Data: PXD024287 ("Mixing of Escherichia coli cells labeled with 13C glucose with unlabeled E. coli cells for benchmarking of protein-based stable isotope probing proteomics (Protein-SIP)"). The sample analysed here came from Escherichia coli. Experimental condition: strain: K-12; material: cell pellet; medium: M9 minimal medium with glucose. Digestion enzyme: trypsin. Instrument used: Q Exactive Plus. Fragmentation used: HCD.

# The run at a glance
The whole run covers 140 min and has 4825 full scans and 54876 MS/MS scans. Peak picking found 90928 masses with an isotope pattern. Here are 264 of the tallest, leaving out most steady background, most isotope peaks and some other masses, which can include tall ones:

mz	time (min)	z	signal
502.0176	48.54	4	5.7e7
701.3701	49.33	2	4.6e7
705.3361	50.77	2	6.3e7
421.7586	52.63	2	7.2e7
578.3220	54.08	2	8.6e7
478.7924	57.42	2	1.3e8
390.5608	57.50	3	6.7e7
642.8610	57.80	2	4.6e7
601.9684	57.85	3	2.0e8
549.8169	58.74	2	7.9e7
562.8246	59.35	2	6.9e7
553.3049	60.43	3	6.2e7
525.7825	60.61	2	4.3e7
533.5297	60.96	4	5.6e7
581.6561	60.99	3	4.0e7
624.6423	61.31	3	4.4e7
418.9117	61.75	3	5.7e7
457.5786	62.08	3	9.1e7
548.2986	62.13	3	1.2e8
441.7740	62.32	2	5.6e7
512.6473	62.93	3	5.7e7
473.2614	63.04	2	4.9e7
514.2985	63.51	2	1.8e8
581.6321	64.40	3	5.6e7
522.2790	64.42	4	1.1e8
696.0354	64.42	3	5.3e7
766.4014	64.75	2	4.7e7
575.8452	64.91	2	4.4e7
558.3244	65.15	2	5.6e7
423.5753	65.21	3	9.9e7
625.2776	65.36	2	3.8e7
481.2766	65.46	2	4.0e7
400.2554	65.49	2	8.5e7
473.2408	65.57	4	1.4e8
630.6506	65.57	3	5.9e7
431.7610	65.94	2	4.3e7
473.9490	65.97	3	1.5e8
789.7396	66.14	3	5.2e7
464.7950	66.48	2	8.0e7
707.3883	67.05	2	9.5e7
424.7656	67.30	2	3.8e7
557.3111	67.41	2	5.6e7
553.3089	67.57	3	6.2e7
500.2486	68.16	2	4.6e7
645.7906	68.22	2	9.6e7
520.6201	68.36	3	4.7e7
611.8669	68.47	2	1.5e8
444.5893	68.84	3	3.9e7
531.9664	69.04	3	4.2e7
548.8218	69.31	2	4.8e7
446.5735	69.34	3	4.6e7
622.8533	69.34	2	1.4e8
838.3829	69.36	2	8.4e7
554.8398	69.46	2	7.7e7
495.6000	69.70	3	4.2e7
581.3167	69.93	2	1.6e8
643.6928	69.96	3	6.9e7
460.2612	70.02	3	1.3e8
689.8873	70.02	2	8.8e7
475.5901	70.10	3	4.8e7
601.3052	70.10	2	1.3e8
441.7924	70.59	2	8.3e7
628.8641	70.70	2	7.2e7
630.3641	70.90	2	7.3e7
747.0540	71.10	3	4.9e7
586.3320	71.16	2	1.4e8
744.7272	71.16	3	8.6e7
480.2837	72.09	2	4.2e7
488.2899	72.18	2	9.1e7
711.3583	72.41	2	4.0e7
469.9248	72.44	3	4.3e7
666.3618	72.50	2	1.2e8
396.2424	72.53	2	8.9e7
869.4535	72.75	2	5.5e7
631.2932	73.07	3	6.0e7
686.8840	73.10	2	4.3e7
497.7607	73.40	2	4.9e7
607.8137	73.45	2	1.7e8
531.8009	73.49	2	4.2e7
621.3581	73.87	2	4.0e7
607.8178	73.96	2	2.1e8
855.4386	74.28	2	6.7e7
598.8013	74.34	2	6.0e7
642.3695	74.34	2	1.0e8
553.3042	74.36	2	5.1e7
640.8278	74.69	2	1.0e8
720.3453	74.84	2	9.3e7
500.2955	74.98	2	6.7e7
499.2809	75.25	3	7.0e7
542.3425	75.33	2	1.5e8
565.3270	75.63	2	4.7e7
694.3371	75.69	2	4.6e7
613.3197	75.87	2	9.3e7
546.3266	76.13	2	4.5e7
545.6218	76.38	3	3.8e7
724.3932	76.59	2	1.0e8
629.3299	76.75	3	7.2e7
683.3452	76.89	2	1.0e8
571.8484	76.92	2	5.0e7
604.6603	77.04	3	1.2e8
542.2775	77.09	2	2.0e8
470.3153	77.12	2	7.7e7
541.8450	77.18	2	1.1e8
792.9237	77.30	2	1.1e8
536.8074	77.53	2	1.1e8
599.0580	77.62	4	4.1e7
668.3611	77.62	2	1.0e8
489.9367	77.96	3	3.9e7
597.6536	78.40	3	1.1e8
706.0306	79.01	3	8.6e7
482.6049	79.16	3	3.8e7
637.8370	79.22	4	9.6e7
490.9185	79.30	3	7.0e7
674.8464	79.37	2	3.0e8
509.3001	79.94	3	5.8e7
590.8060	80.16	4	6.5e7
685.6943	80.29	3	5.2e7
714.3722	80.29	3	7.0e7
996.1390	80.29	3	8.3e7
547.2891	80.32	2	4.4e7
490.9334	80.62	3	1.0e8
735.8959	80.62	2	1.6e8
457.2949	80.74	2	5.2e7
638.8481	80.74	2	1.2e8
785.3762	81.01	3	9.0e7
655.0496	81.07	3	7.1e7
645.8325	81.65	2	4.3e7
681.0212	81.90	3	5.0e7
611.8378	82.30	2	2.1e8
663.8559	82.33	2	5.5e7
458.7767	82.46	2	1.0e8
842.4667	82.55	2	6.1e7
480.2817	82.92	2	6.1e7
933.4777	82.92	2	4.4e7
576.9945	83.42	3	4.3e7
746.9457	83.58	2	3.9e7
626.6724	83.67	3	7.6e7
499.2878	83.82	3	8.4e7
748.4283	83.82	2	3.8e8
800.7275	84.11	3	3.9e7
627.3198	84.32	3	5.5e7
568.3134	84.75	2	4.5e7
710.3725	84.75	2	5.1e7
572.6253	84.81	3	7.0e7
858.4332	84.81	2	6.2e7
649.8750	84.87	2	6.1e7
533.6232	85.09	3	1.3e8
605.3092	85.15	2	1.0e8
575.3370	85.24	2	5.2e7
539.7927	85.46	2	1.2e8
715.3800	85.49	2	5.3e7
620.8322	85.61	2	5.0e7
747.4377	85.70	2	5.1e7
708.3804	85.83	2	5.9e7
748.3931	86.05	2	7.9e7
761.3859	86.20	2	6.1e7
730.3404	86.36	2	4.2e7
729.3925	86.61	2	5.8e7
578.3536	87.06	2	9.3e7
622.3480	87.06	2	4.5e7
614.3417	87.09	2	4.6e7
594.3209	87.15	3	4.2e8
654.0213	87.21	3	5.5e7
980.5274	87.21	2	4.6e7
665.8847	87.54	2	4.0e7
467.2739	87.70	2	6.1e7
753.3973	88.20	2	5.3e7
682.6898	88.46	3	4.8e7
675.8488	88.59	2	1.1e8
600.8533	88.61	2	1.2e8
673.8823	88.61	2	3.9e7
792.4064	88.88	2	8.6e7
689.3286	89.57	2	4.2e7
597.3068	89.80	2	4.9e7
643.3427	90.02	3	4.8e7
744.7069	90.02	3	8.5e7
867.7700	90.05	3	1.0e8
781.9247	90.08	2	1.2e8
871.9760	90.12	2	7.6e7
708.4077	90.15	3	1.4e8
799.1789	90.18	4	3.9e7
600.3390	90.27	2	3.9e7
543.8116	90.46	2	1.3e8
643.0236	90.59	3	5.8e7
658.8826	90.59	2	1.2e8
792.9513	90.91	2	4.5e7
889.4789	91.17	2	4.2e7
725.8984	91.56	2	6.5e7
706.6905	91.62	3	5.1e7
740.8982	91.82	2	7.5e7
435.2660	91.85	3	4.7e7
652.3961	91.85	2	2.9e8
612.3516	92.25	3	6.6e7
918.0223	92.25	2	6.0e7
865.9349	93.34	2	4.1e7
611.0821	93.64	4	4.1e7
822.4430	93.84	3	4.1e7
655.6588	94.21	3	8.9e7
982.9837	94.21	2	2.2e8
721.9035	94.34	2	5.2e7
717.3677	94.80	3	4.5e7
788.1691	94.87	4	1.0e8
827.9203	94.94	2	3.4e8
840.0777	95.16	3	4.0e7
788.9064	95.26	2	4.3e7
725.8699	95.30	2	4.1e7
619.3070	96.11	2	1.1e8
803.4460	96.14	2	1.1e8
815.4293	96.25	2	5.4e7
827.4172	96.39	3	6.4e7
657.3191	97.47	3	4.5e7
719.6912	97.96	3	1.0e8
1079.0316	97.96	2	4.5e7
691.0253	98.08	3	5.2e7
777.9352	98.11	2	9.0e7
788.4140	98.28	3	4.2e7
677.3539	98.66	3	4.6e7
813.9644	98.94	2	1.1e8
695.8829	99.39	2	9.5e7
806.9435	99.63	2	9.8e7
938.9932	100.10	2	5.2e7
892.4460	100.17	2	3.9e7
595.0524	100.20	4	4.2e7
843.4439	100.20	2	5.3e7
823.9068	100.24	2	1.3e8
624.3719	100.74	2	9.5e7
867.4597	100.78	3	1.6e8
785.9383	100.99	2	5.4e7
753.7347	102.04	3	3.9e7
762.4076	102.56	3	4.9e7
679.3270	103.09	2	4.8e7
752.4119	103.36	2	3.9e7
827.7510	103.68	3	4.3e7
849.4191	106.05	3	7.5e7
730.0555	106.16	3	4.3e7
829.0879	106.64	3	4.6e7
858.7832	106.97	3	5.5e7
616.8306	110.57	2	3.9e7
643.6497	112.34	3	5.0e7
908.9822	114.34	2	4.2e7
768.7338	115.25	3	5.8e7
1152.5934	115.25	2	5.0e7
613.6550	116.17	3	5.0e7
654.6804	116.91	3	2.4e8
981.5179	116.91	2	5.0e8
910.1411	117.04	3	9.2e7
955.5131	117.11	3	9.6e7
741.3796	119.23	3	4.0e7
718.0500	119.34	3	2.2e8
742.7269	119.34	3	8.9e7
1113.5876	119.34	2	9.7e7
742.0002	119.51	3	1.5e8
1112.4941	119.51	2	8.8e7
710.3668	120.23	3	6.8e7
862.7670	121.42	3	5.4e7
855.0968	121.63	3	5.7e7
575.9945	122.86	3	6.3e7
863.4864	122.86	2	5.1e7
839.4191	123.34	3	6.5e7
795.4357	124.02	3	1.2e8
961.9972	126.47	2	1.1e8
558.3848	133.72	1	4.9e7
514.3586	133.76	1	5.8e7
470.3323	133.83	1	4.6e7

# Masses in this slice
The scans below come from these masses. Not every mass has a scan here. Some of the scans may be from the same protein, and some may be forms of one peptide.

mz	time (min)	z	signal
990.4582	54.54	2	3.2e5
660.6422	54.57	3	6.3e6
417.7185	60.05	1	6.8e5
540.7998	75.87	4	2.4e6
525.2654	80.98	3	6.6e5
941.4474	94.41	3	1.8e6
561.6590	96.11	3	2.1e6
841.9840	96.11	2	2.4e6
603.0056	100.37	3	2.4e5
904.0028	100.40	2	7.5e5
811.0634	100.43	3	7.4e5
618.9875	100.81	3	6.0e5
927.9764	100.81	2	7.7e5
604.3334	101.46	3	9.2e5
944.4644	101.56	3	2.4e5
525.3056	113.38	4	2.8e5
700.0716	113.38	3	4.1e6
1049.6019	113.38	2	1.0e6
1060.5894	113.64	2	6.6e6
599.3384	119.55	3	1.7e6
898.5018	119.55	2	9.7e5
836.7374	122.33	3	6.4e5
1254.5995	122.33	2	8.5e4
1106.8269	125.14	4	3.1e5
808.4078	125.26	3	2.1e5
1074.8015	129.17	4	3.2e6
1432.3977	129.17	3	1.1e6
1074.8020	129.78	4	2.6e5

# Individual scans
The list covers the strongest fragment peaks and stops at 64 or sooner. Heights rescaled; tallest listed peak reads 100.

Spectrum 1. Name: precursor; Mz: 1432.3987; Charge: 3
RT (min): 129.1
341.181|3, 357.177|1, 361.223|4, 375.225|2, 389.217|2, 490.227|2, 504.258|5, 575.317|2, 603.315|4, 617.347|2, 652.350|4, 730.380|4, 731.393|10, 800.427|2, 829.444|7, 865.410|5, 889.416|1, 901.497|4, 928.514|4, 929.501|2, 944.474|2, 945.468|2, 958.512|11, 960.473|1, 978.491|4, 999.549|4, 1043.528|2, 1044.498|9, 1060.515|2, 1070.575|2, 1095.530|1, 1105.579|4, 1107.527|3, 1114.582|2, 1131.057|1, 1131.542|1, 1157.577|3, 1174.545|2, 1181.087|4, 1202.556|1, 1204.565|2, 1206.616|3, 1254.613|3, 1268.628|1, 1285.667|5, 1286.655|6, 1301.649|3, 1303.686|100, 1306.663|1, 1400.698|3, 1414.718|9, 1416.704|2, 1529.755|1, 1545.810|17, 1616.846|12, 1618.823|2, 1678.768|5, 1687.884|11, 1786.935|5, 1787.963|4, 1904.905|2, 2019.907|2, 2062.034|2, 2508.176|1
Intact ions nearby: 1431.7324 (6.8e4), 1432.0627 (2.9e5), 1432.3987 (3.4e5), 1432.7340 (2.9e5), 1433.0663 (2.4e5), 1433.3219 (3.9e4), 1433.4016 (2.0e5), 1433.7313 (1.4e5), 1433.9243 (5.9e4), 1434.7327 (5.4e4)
Assignments:
375.225: y3
504.258: y4
617.347: y5
731.393: y6
901.497: y8
958.512: y9
1105.579: y10
1303.686: y12
652.350: y12++
1545.810: y14
1616.846: y15
1687.884: y16
1786.935: y17
389.217: b4
603.315: b6
865.410: b8
978.491: b9
1107.527: b10
1206.616: b11
1678.768: b15
1204.565: b21++
1285.667: y12-H2O
1286.655: y12-NH3
1414.718: y13-H2O
800.427: y15-NH3++
960.473: b9-H2O
1131.057: b20-H2O++
1131.542: b20-NH3++
361.223: a4
575.317: a6
341.181: internal-PDK
357.177: internal-NLE
Best candidate: FAGIDVFDIEVDELDPDKFIEVVAALEPTFGGINLEDIK selected as M+2 0.99

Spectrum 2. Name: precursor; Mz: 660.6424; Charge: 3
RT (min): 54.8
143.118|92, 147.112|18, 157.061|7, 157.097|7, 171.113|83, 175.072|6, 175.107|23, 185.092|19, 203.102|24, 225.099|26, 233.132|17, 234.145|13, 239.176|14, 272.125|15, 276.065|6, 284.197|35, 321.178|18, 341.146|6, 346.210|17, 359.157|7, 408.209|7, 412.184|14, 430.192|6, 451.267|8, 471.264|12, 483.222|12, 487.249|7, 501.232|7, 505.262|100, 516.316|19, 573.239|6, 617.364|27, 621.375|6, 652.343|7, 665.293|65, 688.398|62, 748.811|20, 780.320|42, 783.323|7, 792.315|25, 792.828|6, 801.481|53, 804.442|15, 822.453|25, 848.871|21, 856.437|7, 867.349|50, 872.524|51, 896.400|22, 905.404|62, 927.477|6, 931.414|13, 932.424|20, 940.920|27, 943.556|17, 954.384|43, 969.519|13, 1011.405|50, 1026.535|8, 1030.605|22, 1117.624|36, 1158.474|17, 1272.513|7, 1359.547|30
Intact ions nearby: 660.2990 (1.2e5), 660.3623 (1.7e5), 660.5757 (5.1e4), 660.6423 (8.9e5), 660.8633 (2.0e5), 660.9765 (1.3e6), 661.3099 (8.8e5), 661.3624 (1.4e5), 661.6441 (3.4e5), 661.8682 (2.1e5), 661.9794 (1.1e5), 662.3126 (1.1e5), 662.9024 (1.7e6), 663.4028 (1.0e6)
Assignments:
147.112: y1
234.145: y2
321.178: y3
408.209: y4
505.262: y5
665.293: y6
780.320: y7
867.349: y8
954.384: y9
1011.405: y10
1158.474: y11
1272.513: y12
1359.547: y13
748.811: y14++
792.315: y15++
848.871: y16++
905.404: y17++
940.920: y18++
171.113: b2
284.197: b3
621.375: b6
822.453: b8
969.519: b9
1026.535: b10
487.249: y5-H2O
783.323: y15-H2O++
896.400: y17-H2O++
932.424: y18-NH3++
804.442: b8-H2O
143.118: a2
157.061: internal-SS-H2O
157.097: internal-PS-CO
175.072: internal-SS
185.092: internal-PS
225.099: internal-SH
272.125: internal-PSS
276.065: internal-DC(+57.02)
359.157: internal-PSSS
451.267: internal-LLSH
Best candidate: VALLSHSNFGSSDC(+57.02)PSSSK 0.99
Likely also present: TTSSAAIATGLAQK [z=2] - b2 203.102, y3 346.210, y5 516.316, y6 617.364, y7 688.398, y8 801.481, y9 872.524, y10 943.556, y12 1117.624

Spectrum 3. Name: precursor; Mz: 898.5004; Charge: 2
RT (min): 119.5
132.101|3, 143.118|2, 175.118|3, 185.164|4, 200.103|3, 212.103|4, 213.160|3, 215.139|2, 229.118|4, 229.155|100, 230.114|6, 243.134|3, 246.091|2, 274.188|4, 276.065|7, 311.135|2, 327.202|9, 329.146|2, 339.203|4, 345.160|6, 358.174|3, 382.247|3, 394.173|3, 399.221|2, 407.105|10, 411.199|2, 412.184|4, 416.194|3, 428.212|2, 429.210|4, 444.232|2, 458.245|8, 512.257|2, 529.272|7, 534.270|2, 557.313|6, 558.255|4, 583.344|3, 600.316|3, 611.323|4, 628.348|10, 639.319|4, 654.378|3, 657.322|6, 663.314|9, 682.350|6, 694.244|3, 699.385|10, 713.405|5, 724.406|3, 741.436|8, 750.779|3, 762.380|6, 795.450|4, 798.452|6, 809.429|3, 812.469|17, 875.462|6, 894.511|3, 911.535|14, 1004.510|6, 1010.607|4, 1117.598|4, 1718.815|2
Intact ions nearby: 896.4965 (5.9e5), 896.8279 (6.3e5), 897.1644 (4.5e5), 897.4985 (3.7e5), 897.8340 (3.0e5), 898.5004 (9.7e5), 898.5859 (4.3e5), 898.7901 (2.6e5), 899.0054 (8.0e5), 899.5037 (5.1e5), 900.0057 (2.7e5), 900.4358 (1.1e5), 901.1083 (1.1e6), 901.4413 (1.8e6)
Assignments:
132.101: y1
229.155: y2
213.160: b2
327.202: b3
458.245: b4
557.313: b5
628.348: b6
741.436: b7
812.469: b8
911.535: b9
1010.607: b10
339.203: y3-H2O
611.323: b6-NH3
724.406: b7-NH3
795.450: b8-NH3
894.511: b9-NH3
185.164: a2
200.103: internal-AQ
212.103: internal-QT-H2O
229.118: internal-VE
230.114: internal-QT
246.091: internal-NM
311.135: internal-EAQ-H2O
329.146: internal-EAQ
345.160: internal-VNM
358.174: internal-QTQ
399.221: internal-AVVE
416.194: internal-NMVA
428.212: internal-VEAQ
429.210: internal-AQTQ
Best candidate: IVNMVALAVVEAQTQPL 0.99

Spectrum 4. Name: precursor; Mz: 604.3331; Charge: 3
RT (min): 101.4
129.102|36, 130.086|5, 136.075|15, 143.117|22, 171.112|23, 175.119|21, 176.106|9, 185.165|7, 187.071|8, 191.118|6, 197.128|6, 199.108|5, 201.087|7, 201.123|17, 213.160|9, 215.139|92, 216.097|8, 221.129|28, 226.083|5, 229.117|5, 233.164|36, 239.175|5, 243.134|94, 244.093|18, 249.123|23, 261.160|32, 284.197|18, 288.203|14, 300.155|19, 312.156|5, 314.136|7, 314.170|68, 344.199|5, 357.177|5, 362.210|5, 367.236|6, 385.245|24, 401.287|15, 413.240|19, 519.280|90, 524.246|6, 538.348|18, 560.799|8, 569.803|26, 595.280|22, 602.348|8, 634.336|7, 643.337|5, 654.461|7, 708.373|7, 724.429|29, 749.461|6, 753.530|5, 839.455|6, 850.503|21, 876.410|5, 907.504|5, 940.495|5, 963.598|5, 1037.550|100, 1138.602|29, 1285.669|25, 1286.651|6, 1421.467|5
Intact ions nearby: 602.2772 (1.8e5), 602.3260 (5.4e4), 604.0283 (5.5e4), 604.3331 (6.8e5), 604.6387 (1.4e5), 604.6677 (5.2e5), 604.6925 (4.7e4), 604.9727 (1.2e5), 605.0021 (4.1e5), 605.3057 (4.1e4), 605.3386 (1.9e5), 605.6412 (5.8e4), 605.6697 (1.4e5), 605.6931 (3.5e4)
Assignments:
175.119: y1
288.203: y2
401.287: y3
538.348: y4
724.429: y5
839.455: y6
940.495: y7
1037.550: y8
519.280: y8++
1138.602: y9
569.803: y9++
1285.669: y10
643.337: y10++
243.134: b2
314.170: b3
413.240: b4
261.160: y4-NH3++
560.799: y9-H2O++
634.336: y10-H2O++
215.139: a2
385.245: a4
143.117: internal-AV-CO
171.112: internal-AV
185.165: internal-VI-CO
199.108: internal-TP
201.087: internal-EA
213.160: internal-VI
221.129: internal-FT-CO
249.123: internal-FT
284.197: internal-AVI
300.155: internal-EAV
314.136: internal-PTD
344.199: internal-IFT-H2O
362.210: internal-IFT
Best candidate: LEAVIFTPTDWHLLR 0.99

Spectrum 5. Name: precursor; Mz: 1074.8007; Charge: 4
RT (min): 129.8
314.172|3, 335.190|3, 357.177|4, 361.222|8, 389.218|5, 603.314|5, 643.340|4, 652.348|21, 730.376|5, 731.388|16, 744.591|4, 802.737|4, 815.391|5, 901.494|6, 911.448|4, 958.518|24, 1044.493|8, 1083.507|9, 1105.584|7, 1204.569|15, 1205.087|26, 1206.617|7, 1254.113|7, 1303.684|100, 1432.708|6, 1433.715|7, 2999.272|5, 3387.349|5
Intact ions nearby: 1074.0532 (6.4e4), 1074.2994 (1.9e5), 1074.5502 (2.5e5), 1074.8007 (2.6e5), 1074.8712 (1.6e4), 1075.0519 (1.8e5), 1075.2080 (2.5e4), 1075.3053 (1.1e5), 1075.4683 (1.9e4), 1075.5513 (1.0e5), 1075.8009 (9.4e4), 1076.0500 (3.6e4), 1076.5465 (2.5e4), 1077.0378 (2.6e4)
Assignments:
731.388: y6
901.494: y8
958.518: y9
1105.584: y10
1303.684: y12
652.348: y12++
1432.708: y13
389.218: b4
603.314: b6
1206.617: b11
1083.507: b19++
1204.569: b21++
1254.113: b22++
643.340: y12-H2O++
361.222: a4
314.172: internal-ALE
357.177: internal-NLE
730.376: internal-PDKFIE
1433.715: y13 iso1
Best candidate: FAGIDVFDIEVDELDPDKFIEVVAALEPTFGGINLEDIK selected as M+3 0.90

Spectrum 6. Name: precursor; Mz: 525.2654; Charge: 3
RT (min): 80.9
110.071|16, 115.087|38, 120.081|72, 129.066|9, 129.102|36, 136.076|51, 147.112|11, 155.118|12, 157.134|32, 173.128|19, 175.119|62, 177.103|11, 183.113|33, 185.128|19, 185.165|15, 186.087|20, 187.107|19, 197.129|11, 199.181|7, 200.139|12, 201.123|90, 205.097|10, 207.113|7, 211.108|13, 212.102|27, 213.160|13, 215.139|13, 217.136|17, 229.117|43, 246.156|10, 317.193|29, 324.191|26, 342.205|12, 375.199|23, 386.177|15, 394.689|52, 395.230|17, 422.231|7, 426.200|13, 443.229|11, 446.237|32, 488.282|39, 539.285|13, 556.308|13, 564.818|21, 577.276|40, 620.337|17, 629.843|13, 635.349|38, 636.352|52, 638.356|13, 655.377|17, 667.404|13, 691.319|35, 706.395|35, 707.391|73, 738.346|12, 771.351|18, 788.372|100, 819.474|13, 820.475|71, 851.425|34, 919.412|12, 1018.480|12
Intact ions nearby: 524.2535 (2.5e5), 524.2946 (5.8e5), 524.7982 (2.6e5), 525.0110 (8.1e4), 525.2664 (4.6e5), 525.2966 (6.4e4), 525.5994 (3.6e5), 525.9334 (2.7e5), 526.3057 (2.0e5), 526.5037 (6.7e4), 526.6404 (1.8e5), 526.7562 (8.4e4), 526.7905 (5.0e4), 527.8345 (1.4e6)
Assignments:
175.119: y1
246.156: y2
317.193: y3
446.237: y4
577.276: y5
691.319: y6
788.372: y7
394.689: y7++
919.412: y8
1018.480: y9
443.229: b5
556.308: b6
655.377: b7
771.351: y7-NH3
386.177: y7-NH3++
426.200: b5-NH3
539.285: b6-NH3
638.356: b7-NH3
Best candidate: GSANILVMPNMEAAR 0.99
Likely also present: EVIAFLAER [z=2] - b2 229.117, b3 342.205, y3 375.199, y4 488.282, y5 635.349, y7 819.474

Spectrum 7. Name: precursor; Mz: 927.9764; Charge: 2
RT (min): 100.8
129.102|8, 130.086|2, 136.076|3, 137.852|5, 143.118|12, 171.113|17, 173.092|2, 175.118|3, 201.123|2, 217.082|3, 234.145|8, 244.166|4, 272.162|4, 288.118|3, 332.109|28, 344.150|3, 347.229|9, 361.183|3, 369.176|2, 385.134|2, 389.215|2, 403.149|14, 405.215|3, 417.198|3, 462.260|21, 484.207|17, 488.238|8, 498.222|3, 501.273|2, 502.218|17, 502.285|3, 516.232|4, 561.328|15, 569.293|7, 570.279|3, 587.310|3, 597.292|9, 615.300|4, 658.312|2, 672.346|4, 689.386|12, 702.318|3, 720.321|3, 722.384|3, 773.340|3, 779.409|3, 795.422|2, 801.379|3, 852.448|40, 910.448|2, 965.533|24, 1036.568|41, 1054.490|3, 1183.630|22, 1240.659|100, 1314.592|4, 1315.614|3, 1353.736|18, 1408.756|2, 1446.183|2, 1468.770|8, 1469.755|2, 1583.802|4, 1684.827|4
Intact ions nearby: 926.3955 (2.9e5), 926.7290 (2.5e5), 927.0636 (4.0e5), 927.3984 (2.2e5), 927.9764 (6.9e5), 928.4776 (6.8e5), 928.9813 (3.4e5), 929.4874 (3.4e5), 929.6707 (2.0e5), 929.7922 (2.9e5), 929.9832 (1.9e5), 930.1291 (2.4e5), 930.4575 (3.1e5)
Assignments:
234.145: y2
347.229: y3
462.260: y4
561.328: y5
689.386: y6
852.448: y7
965.533: y8
1036.568: y9
1183.630: y10
1240.659: y11
1353.736: y12
1468.770: y13
1583.802: y14
1684.827: y15
171.113: b2
272.162: b3
502.218: b5
615.300: b6
129.102: y1-H2O
130.086: y1-NH3
369.176: b4-H2O
484.207: b5-H2O
597.292: b6-H2O
801.379: b8-H2O
143.118: a2
244.166: a3
173.092: internal-AT
201.123: internal-LS
332.109: internal-TDD
405.215: internal-IYQ
136.076: imm Y
Best candidate: VATDDIGFAIYQVDLSK 0.99
Likely also present: TDADAADLITSDC(+57.02)DPYDSEFITGER [z=3] - y1 175.118, b2 217.082, b3 288.118, y3 361.183, b4 403.149, y6 722.384

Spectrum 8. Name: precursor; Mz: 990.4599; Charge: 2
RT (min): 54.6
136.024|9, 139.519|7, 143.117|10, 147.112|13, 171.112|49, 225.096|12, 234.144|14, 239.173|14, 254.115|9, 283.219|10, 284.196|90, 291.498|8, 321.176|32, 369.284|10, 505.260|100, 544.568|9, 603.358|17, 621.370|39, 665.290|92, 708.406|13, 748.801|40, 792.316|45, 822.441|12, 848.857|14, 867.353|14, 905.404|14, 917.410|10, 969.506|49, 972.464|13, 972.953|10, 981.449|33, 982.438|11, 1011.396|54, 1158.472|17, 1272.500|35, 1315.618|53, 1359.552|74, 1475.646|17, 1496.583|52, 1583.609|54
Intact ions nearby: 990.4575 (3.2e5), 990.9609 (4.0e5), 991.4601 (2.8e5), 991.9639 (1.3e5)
The same neutral mass as scan 2, in a different charge state and at about the same time. Shared peaks include scan 2's y10, y11, y12, y13, y14++, y15++, y16++ and y17++.
Assignments:
147.112: y1
234.144: y2
321.176: y3
505.260: y5
665.290: y6
867.353: y8
1011.396: y10
1158.472: y11
1272.500: y12
1359.552: y13
1496.583: y14
748.801: y14++
1583.609: y15
792.316: y15++
848.857: y16++
905.404: y17++
171.112: b2
284.196: b3
621.370: b6
708.406: b7
822.441: b8
969.506: b9
1315.618: b13
1475.646: b14
917.410: b18++
603.358: b6-H2O
143.117: a2
981.449: precursor-H2O++
225.096: internal-SH
Best candidate: VALLSHSNFGSSDC(+57.02)PSSSK 0.99

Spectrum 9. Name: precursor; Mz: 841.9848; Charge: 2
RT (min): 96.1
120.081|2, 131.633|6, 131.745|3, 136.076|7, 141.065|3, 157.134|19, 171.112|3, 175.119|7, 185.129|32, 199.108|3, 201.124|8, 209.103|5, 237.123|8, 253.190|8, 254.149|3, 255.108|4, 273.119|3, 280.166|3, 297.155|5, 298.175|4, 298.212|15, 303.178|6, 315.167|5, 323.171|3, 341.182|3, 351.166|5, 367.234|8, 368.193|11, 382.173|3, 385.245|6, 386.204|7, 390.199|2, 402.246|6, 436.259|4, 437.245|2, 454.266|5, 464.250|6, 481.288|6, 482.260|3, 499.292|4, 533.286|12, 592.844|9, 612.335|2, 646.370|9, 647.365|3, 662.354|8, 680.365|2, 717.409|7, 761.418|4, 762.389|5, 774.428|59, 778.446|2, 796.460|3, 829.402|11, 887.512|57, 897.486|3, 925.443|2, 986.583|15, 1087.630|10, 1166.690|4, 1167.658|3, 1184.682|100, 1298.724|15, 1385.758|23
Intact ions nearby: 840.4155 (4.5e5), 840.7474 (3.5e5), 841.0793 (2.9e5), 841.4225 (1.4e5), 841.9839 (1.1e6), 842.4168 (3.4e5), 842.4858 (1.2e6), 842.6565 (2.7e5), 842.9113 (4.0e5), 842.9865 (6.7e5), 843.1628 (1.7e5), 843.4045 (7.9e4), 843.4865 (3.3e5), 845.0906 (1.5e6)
Assignments:
175.119: y1
303.178: y2
402.246: y3
533.286: y4
646.370: y5
717.409: y6
774.428: y7
887.512: y8
986.583: y9
1087.630: y10
1184.682: y11
592.844: y11++
1298.724: y12
1385.758: y13
185.129: b2
298.212: b3
385.245: b4
499.292: b5
796.460: b8
1167.658: y11-NH3
367.234: b4-H2O
482.260: b5-NH3
680.365: b7-NH3
778.446: b8-H2O
157.134: a2
171.112: internal-IG
199.108: internal-PT
201.124: internal-IS
280.166: internal-PTV-H2O
297.155: internal-ISN-H2O
298.175: internal-PTV
315.167: internal-ISN
Best candidate: ALISNPTVIGAIMVQR 0.99

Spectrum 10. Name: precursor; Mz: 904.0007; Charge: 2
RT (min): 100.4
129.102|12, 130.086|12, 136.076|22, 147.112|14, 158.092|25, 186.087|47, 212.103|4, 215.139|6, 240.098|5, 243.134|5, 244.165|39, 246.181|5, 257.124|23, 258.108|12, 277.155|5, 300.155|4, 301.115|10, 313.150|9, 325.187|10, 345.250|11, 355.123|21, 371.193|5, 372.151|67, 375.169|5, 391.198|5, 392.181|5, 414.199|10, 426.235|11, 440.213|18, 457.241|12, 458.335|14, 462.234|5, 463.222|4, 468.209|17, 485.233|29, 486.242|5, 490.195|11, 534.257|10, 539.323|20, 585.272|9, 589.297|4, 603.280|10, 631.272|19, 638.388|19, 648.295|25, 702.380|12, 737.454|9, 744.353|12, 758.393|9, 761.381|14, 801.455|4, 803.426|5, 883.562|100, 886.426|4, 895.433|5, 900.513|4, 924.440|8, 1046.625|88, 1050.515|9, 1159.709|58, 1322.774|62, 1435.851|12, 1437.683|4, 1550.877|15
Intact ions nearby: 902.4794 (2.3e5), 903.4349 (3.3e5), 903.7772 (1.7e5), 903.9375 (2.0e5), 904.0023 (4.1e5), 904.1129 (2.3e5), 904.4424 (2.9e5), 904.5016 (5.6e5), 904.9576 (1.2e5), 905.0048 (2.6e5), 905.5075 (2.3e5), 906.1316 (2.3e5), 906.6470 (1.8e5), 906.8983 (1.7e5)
Assignments:
147.112: y1
246.181: y2
345.250: y3
458.335: y4
883.562: y8
1046.625: y9
1159.709: y10
1322.774: y11
1435.851: y12
1550.877: y13
186.087: b2
257.124: b3
372.151: b4
485.233: b5
648.295: b6
761.381: b7
924.440: b8
129.102: y1-H2O
130.086: y1-NH3
240.098: b3-NH3
355.123: b4-NH3
468.209: b5-NH3
631.272: b6-NH3
744.353: b7-NH3
158.092: a2
457.241: a5
212.103: internal-PN
215.139: internal-TL
258.108: internal-AAD
277.155: internal-LY
300.155: internal-ADL
313.150: internal-PNT
371.193: internal-AADL
375.169: internal-YPN
392.181: internal-DLY
426.235: internal-PNTL
638.388: internal-PNTLIV
136.076: imm Y
Best candidate: NAADLYLYPNTLIVVK 0.99

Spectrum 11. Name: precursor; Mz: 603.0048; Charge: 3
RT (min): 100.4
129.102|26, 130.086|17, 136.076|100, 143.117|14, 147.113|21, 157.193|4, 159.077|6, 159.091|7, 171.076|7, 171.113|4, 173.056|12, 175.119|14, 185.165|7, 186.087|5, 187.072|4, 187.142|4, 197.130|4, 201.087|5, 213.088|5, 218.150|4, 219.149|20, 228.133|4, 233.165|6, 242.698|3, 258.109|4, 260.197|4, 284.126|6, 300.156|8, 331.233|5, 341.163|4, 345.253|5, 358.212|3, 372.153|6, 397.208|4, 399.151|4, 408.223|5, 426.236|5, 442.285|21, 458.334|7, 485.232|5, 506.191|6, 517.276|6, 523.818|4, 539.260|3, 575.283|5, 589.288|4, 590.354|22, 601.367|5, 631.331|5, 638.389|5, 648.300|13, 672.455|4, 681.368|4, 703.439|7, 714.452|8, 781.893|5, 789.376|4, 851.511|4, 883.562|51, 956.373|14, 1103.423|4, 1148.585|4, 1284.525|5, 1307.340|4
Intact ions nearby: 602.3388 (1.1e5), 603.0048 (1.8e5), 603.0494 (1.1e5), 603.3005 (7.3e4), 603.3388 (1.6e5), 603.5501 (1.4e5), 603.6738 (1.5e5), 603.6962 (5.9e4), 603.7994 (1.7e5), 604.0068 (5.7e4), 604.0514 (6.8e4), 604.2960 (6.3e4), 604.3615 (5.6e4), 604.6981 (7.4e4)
The same neutral mass as scan 10, in a different charge state and at about the same time. The peaks in common include scan 10's b2, b4, b5, b6, y1, y3, y4 and y8.
Assignments:
147.113: y1
345.253: y3
458.334: y4
883.562: y8
442.285: y8++
523.818: y9++
186.087: b2
372.153: b4
485.232: b5
648.300: b6
129.102: y1-H2O
130.086: y1-NH3
159.077: internal-AD-CO
187.072: internal-AD
258.109: internal-AAD
300.156: internal-ADL
426.236: internal-PNTL
638.389: internal-PNTLIV
136.076: imm Y
Best candidate: NAADLYLYPNTLIVVK 0.99

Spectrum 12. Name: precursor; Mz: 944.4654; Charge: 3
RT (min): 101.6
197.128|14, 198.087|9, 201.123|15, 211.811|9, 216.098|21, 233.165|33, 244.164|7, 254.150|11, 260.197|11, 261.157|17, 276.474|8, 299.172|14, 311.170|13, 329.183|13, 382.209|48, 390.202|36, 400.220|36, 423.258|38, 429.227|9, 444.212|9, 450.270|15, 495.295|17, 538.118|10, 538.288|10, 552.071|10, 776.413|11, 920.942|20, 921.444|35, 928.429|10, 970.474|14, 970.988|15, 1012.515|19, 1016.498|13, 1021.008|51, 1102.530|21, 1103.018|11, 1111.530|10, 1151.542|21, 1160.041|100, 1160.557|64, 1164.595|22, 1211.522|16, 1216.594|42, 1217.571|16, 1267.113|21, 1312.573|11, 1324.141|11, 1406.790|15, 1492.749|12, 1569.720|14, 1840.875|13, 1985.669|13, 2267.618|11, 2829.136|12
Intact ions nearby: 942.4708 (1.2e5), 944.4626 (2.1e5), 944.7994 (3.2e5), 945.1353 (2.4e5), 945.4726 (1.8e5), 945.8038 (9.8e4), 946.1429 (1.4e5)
Assignments:
260.197: y2
423.258: y3
538.288: y4
1569.720: y13
1840.875: y16
920.942: y16++
970.474: y17++
1021.008: y18++
1102.530: y19++
1160.041: y20++
1216.594: y21++
1267.113: y22++
1324.141: y23++
299.172: b3
400.220: b4
1151.542: y20-NH3++
382.209: b4-H2O
495.295: b5-H2O
198.087: internal-NT-H2O
201.123: internal-TV
216.098: internal-NT
311.170: internal-LNT-H2O
329.183: internal-LNT
921.444: y16++ iso1
Best candidate: ALNTLDYTVGTLGNHEFNYGLDYLK 0.99

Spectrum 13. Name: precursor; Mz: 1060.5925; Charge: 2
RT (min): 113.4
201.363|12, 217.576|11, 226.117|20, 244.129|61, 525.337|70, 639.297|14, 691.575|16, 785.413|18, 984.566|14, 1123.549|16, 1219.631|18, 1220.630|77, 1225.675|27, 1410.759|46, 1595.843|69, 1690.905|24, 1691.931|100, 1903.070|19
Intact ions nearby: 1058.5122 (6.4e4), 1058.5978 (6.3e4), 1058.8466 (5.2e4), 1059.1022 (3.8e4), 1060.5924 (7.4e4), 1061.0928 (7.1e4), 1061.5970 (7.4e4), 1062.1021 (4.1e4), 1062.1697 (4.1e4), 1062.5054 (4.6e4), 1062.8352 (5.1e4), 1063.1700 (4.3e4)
Assignments:
525.337: y5
1225.675: y11
1410.759: y13
1595.843: b15
Best candidate: APMILALANPEPEILPPLAK + a sodium ion in place of a proton (+21.982 Da) (site open) 0.40

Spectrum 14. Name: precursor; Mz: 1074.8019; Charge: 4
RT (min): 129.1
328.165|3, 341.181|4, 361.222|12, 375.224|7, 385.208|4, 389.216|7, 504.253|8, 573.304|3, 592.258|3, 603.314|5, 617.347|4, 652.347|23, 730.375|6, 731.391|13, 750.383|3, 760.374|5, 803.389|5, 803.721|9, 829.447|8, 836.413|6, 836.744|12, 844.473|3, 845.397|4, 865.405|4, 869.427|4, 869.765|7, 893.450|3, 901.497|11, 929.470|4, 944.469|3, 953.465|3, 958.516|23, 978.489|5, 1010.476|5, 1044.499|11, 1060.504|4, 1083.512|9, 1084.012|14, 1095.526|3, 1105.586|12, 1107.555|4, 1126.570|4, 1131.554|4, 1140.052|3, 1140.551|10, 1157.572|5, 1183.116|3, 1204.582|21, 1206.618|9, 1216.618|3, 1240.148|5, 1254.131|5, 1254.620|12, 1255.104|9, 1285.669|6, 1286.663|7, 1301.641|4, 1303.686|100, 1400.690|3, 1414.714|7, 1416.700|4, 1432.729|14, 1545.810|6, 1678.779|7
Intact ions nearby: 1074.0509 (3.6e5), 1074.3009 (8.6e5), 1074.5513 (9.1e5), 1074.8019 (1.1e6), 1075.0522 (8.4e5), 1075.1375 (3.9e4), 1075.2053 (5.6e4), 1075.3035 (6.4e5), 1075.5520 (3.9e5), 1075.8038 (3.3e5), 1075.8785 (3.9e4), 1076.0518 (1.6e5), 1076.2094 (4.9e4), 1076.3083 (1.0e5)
Assignments:
375.224: y3
617.347: y5
731.391: y6
844.473: y7
901.497: y8
958.516: y9
1105.586: y10
1303.686: y12
652.347: y12++
1432.729: y13
1545.810: y14
389.216: b4
603.314: b6
750.383: b7
865.405: b8
978.489: b9
1206.618: b11
1678.779: b15
1083.512: b19++
1140.052: b20++
1204.582: b21++
1285.669: y12-H2O
1286.663: y12-NH3
1414.714: y13-H2O
1131.554: b20-NH3++
361.222: a4
341.181: internal-PDK
385.208: internal-GIDV
573.304: internal-PTFGGI
730.375: internal-PDKFIE
1084.012: b19++ iso1
1140.551: b20++ iso1
Best candidate: FAGIDVFDIEVDELDPDKFIEVVAALEPTFGGINLEDIK selected as M+3 0.99

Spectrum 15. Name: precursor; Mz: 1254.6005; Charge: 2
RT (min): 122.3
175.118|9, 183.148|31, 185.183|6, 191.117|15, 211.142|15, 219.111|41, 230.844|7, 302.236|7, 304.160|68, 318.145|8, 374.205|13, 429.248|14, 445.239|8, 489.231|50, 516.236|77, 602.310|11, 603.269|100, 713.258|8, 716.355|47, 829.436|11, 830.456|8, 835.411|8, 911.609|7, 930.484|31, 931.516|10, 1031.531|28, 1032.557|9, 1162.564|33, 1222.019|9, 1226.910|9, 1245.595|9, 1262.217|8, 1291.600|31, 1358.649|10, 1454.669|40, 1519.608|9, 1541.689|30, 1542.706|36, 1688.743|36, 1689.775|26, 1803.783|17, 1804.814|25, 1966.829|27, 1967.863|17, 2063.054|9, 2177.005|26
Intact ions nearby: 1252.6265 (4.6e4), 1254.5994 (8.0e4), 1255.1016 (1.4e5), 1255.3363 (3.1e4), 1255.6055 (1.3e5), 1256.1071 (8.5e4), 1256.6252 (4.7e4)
Assignments:
175.118: y1
304.160: y2
516.236: y4
603.269: y5
716.355: y6
829.436: y7
930.484: y8
1031.531: y9
1162.564: y10
1291.600: y11
1454.669: y12
1541.689: y13
1688.743: y14
1803.783: y15
1966.829: y16
2177.005: y18
219.111: b2
429.248: b4
191.117: a2
1245.595: precursor-H2O++
183.148: internal-LP-CO
211.142: internal-LP
374.205: internal-PIY
489.231: internal-PIYD
1542.706: y13 iso1
Best candidate: AFLPIYDFSYEMTTLLSPDER 0.99

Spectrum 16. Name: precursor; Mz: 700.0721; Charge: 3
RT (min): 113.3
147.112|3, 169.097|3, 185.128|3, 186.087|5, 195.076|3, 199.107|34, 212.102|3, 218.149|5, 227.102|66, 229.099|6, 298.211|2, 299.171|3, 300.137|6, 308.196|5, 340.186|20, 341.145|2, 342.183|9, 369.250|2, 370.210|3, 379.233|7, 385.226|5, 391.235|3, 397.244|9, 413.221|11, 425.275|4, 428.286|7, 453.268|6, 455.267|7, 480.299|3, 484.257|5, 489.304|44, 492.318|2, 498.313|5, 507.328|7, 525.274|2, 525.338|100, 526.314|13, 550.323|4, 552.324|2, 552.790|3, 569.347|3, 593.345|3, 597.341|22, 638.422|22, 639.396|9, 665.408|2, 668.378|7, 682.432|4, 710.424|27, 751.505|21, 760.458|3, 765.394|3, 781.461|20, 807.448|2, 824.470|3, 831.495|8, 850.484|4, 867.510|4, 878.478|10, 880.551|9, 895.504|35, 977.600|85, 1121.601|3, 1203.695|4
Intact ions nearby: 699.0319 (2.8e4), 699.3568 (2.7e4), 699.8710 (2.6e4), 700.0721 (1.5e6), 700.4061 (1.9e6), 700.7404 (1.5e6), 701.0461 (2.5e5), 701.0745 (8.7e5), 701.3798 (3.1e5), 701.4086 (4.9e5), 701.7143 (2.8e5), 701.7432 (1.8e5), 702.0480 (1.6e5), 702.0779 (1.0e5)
Assignments:
147.112: y1
218.149: y2
428.286: y4
525.338: y5
638.422: y6
751.505: y7
880.551: y8
977.600: y9
489.304: y9++
1203.695: y11
169.097: b2
300.137: b3
413.221: b4
597.341: b6
710.424: b7
781.461: b8
895.504: b9
1121.601: b11
480.299: y9-H2O++
593.345: y11-H2O++
878.478: b9-NH3
385.226: a4
569.347: a6
682.432: a7
867.510: a9
185.128: internal-LA
186.087: internal-AN
199.107: internal-PE-CO
212.102: internal-NP
227.102: internal-PE
229.099: internal-PM
298.211: internal-ILA
299.171: internal-LAN
308.196: internal-LPP
340.186: internal-PEI
341.145: internal-NPE
342.183: internal-PMI
369.250: internal-LALA
370.210: internal-ALAN
379.233: internal-PPLA
453.268: internal-PEIL
455.267: internal-PMIL
550.323: internal-PEILP
Best candidate: APMILALANPEPEILPPLAK 0.99

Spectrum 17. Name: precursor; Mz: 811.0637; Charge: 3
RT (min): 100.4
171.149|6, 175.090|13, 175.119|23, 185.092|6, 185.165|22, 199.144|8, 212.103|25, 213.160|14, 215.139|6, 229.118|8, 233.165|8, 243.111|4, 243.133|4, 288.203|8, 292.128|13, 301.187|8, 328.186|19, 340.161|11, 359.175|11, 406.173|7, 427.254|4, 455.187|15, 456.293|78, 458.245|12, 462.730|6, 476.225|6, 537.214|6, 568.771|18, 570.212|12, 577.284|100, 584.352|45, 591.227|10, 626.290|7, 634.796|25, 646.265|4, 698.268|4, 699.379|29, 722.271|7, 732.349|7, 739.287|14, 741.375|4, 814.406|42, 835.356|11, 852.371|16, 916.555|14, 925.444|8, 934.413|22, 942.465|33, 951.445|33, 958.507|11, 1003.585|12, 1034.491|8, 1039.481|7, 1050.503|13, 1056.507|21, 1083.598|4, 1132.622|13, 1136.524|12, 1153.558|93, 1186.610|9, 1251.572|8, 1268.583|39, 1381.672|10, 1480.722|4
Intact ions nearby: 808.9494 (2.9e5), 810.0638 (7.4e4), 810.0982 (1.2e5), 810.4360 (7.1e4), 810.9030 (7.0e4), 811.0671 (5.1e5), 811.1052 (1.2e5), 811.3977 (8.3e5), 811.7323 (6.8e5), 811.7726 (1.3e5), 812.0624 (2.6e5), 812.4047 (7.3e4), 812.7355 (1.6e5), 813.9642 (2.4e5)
Assignments:
175.119: y1
288.203: y2
456.293: y4
584.352: y5
699.379: y6
814.406: y7
942.465: y8
1056.507: y9
1153.558: y10
577.284: y10++
1268.583: y11
634.796: y11++
1381.672: y12
739.287: b6
852.371: b7
951.445: b8
1050.503: b9
925.444: y8-NH3
462.730: y8-H2O++
1039.481: y9-NH3
1136.524: y10-NH3
568.771: y10-NH3++
626.290: y11-NH3++
591.227: b5-NH3
722.271: b6-NH3
835.356: b7-NH3
934.413: b8-NH3
175.090: a2
171.149: internal-VV-CO
185.165: internal-LV-CO
199.144: internal-VV
212.103: internal-PN
213.160: internal-LV
229.118: internal-ID
243.111: internal-QN
292.128: internal-YQ
328.186: internal-VID
340.161: internal-PNQ
359.175: internal-NML
406.173: internal-YQN
427.254: internal-VVID
455.187: internal-DPNQ
458.245: internal-NMLV
537.214: internal-MYQN
570.212: internal-PNQDD
Best candidate: AMYQNMLVVIDPNQDDQPALR 0.99

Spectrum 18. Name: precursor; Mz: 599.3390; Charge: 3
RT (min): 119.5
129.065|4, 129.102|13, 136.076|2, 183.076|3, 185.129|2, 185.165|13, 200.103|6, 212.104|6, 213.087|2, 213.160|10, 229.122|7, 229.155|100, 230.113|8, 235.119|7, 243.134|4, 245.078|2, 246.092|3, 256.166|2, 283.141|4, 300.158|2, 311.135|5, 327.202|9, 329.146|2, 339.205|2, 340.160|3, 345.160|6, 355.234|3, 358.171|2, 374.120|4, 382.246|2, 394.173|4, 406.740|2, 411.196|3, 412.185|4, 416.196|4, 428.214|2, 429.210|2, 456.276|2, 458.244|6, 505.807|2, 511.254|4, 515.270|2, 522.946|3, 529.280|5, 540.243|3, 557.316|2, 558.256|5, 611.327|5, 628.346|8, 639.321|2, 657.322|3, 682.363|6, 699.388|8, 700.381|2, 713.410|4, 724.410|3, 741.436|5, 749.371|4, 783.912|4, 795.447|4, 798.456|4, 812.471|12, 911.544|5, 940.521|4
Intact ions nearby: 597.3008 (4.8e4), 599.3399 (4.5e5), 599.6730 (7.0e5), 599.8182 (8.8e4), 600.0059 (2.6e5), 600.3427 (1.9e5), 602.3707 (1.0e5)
Same neutral mass as scan 3, at another charge and at about the same time. Recurring here: that scan's b3, b4, b5, b6, b7, b8, b9 and y2.
Assignments:
229.155: y2
213.160: b2
327.202: b3
458.244: b4
557.316: b5
628.346: b6
741.436: b7
812.471: b8
911.544: b9
339.205: y3-H2O
611.327: b6-NH3
724.410: b7-NH3
795.447: b8-NH3
185.165: a2
185.129: internal-AL
200.103: internal-AQ
212.104: internal-QT-H2O
230.113: internal-QT
246.092: internal-NM
256.166: internal-ALA
300.158: internal-VEA
311.135: internal-EAQ-H2O
329.146: internal-EAQ
340.160: internal-QTQ-H2O
345.160: internal-VNM
355.234: internal-VALA
358.171: internal-QTQ
416.196: internal-NMVA
428.214: internal-VEAQ
429.210: internal-AQTQ
Best candidate: IVNMVALAVVEAQTQPL 0.99

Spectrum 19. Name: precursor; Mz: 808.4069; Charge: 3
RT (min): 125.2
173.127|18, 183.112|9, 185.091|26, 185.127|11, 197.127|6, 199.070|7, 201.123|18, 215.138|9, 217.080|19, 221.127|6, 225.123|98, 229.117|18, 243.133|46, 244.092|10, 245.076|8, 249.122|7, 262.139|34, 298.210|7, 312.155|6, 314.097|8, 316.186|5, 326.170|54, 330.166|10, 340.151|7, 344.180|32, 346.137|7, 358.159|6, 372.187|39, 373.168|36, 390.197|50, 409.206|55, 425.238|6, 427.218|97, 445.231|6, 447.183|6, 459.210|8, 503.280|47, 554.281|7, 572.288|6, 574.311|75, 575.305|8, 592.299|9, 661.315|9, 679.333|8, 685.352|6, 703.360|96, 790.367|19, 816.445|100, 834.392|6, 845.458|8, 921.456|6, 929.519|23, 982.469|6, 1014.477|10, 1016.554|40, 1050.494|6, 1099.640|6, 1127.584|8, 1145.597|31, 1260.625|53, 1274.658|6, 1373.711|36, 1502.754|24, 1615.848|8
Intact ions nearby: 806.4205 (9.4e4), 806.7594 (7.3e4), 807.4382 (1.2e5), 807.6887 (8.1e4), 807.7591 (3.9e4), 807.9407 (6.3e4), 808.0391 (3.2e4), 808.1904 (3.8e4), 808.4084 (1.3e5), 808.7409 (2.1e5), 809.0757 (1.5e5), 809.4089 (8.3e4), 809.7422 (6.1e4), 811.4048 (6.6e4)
Assignments:
262.139: y2
390.197: y3
503.280: y4
574.311: y5
703.360: y6
816.445: y7
929.519: y8
1016.554: y9
1145.597: y10
1260.625: y11
1373.711: y12
1502.754: y13
1615.848: y14
243.133: b2
344.180: b3
445.231: b4
592.299: b5
679.333: b6
921.456: b8
1050.494: b9
372.187: y3-H2O
373.168: y3-NH3
685.352: y6-H2O
1127.584: y10-H2O
225.123: b2-H2O
326.170: b3-H2O
427.218: b4-H2O
661.315: b6-H2O
790.367: b7-H2O
215.138: a2
316.186: a3
173.127: internal-VT-CO
183.112: internal-VT-H2O
185.127: internal-AL
199.070: internal-SE-H2O
201.123: internal-VT
217.080: internal-SE
221.127: internal-TF-CO
229.117: internal-LD
244.092: internal-QD
245.076: internal-DE
249.122: internal-TF
312.155: internal-SEL-H2O
330.166: internal-SEL
340.151: internal-ELD-H2O
358.159: internal-ELD
459.210: internal-SELE
Best candidate: (+42.01)-TVTTFSELELDESLLEALQDK 0.99

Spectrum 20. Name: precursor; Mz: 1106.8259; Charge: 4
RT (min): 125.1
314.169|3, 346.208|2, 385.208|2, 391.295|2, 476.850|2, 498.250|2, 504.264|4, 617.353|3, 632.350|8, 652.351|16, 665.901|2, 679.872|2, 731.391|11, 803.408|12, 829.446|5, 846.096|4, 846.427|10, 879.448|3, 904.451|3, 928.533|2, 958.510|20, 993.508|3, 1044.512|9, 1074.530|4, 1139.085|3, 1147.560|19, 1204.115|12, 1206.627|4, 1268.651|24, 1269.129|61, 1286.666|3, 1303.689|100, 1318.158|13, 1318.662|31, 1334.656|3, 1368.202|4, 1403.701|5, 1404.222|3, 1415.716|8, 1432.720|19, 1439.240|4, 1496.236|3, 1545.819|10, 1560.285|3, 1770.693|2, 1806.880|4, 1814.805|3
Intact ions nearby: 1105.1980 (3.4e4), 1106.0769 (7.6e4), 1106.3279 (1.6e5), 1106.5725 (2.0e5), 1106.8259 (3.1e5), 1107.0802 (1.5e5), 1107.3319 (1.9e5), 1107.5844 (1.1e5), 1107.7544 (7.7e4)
Assignments:
504.264: y4
617.353: y5
731.391: y6
958.510: y9
1206.627: y11
1303.689: y12
652.351: y12++
1432.720: y13
1545.819: y14
632.350: b6
993.508: b9
846.427: b15++
1806.880: b16
1147.560: b20++
1204.115: b21++
1268.651: b22++
846.096: b22+++
1318.158: b23++
1286.666: y12-NH3
1415.716: y13-NH3
314.169: internal-ALE
385.208: internal-GIDV
1318.662: b23++ iso1
Best candidate: KFAGIDVFDIEVDELDPDKFIEVVAALEPTFGGINLEDIK selected as M+3 0.90

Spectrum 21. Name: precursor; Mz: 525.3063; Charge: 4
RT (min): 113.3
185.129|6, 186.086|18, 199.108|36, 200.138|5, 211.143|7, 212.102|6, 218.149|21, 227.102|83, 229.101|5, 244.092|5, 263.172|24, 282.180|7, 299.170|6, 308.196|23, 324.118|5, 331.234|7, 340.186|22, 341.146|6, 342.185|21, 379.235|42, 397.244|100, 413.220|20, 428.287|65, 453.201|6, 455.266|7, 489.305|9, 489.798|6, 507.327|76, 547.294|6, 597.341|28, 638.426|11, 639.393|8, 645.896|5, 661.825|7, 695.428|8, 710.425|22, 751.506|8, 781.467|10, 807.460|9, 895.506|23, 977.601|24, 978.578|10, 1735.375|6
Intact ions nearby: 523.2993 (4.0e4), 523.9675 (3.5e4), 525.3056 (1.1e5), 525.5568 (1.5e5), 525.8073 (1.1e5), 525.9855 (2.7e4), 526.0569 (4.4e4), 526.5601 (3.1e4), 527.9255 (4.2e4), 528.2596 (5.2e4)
The same neutral mass as scan 16, at another charge and at about the same time. Shared peaks include scan 16's b8, b9, y2, y4, y6, y7, y9 and y9++.
Assignments:
218.149: y2
331.234: y3
428.287: y4
263.172: y5++
638.426: y6
751.506: y7
977.601: y9
489.305: y9++
413.220: b4
597.341: b6
710.425: b7
781.467: b8
895.506: b9
200.138: y2-H2O
282.180: internal-PLA
299.170: internal-LAN
308.196: internal-LPP
340.186: internal-PEI
341.146: internal-NPE
342.185: internal-PMI
379.235: internal-PPLA
453.201: internal-PEPE
455.266: internal-PMIL
639.393: internal-PMILAL
Best candidate: APMILALANPEPEILPPLAK 0.99

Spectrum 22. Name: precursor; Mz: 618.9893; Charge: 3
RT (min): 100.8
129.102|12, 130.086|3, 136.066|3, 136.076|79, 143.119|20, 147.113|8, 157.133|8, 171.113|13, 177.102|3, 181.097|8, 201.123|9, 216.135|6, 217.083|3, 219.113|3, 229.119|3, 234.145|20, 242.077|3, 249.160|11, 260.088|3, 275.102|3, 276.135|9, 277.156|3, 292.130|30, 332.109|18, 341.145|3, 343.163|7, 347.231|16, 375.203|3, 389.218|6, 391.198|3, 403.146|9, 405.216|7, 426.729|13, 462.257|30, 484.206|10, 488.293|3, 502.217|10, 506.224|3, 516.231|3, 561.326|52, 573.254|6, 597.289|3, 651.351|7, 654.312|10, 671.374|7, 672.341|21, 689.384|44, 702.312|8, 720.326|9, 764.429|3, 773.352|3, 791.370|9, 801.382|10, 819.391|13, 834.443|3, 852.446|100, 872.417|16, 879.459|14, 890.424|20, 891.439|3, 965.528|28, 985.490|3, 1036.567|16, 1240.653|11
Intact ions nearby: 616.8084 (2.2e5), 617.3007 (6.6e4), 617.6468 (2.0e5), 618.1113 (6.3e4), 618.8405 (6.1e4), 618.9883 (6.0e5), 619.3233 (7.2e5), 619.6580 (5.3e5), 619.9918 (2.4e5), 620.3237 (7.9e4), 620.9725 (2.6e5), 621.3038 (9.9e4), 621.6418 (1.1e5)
Same neutral mass as scan 7, at another charge and at about the same time. Recurring here: that scan's y3, y4, y5, y6, y7, y8, y9 and y11.
Assignments:
147.113: y1
234.145: y2
347.231: y3
462.257: y4
561.326: y5
689.384: y6
852.446: y7
426.729: y7++
965.528: y8
1036.567: y9
1240.653: y11
171.113: b2
502.217: b5
819.391: b8
890.424: b9
129.102: y1-H2O
130.086: y1-NH3
216.135: y2-H2O
671.374: y6-H2O
834.443: y7-H2O
484.206: b5-H2O
597.289: b6-H2O
654.312: b7-H2O
801.382: b8-H2O
872.417: b9-H2O
985.490: b10-H2O
143.119: a2
201.123: internal-LS
217.083: internal-TD
219.113: internal-FA
229.119: internal-DI
249.160: internal-IY-CO
276.135: internal-GFA
277.156: internal-IY
292.130: internal-YQ
332.109: internal-TDD
343.163: internal-QVD
389.218: internal-IGFA
391.198: internal-YQV
403.146: internal-ATDD
405.216: internal-IYQ
506.224: internal-YQVD
136.076: imm Y
Best candidate: VATDDIGFAIYQVDLSK 0.99

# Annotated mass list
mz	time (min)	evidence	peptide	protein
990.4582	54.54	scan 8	VALLSHSNFGSSDC(+57.02)PSSSK	maeB
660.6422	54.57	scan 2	VALLSHSNFGSSDC(+57.02)PSSSK	maeB
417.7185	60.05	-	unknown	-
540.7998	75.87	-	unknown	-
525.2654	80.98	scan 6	GSANILVMPNMEAAR	maeB
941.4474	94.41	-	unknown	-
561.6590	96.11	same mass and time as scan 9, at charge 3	ALISNPTVIGAIMVQR	maeB
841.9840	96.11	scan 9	ALISNPTVIGAIMVQR	maeB
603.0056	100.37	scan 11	NAADLYLYPNTLIVVK	cpdB
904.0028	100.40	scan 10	NAADLYLYPNTLIVVK	cpdB
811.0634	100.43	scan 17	AMYQNMLVVIDPNQDDQPALR	uspE
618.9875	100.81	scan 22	VATDDIGFAIYQVDLSK	cpdB
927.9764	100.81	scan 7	VATDDIGFAIYQVDLSK	cpdB
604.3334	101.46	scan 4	LEAVIFTPTDWHLLR	uspE
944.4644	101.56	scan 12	ALNTLDYTVGTLGNHEFNYGLDYLK	cpdB
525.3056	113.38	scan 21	APMILALANPEPEILPPLAK	maeB
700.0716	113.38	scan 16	APMILALANPEPEILPPLAK	maeB
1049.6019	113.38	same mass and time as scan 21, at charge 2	APMILALANPEPEILPPLAK	maeB
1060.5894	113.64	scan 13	APMILALANPEPEILPPLAK plus a sodium ion in place of a proton (+21.982 Da), site not determined (only a guess)	maeB, if the peptide is right
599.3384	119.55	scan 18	IVNMVALAVVEAQTQPL	maeB
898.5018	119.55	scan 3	IVNMVALAVVEAQTQPL	maeB
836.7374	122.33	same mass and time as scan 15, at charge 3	AFLPIYDFSYEMTTLLSPDER	uspE
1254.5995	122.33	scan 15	AFLPIYDFSYEMTTLLSPDER	uspE
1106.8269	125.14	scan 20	KFAGIDVFDIEVDELDPDKFIEVVAALEPTFGGINLEDIK selected as M+3	maeB
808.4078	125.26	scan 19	(+42.01)-TVTTFSELELDESLLEALQDK	srmB
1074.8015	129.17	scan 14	FAGIDVFDIEVDELDPDKFIEVVAALEPTFGGINLEDIK selected as M+3	maeB
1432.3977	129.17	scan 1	FAGIDVFDIEVDELDPDKFIEVVAALEPTFGGINLEDIK selected as M+2	maeB
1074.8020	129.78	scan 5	FAGIDVFDIEVDELDPDKFIEVVAALEPTFGGINLEDIK selected as M+3	maeB

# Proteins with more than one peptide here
- Scans 1, 2, 3, 5, 6, 8, 9, 14, 16, 18, 20 and 21: 7 peptides of NADP-dependent malic enzyme (maeB, P76558). These scans cover residues 100-139, 280-299, 531-546, 629-647, 690-704 and 743-759 of its 759 residues. Scan 13 may belong here too.
- Scans 4, 15 and 17: 3 peptides of Universal stress protein E (uspE, P0AAC2). These scans cover residues 2-22, 37-57 and 122-136 of its 316 residues.
- Scans 7, 10, 11, 12 and 22: 3 peptides of 2',3'-cyclic-nucleotide 2'-phosphodiesterase/3'-nucleotidase (cpdB, P08331). These scans cover residues 103-127, 433-448 and 631-647 of its 647 residues.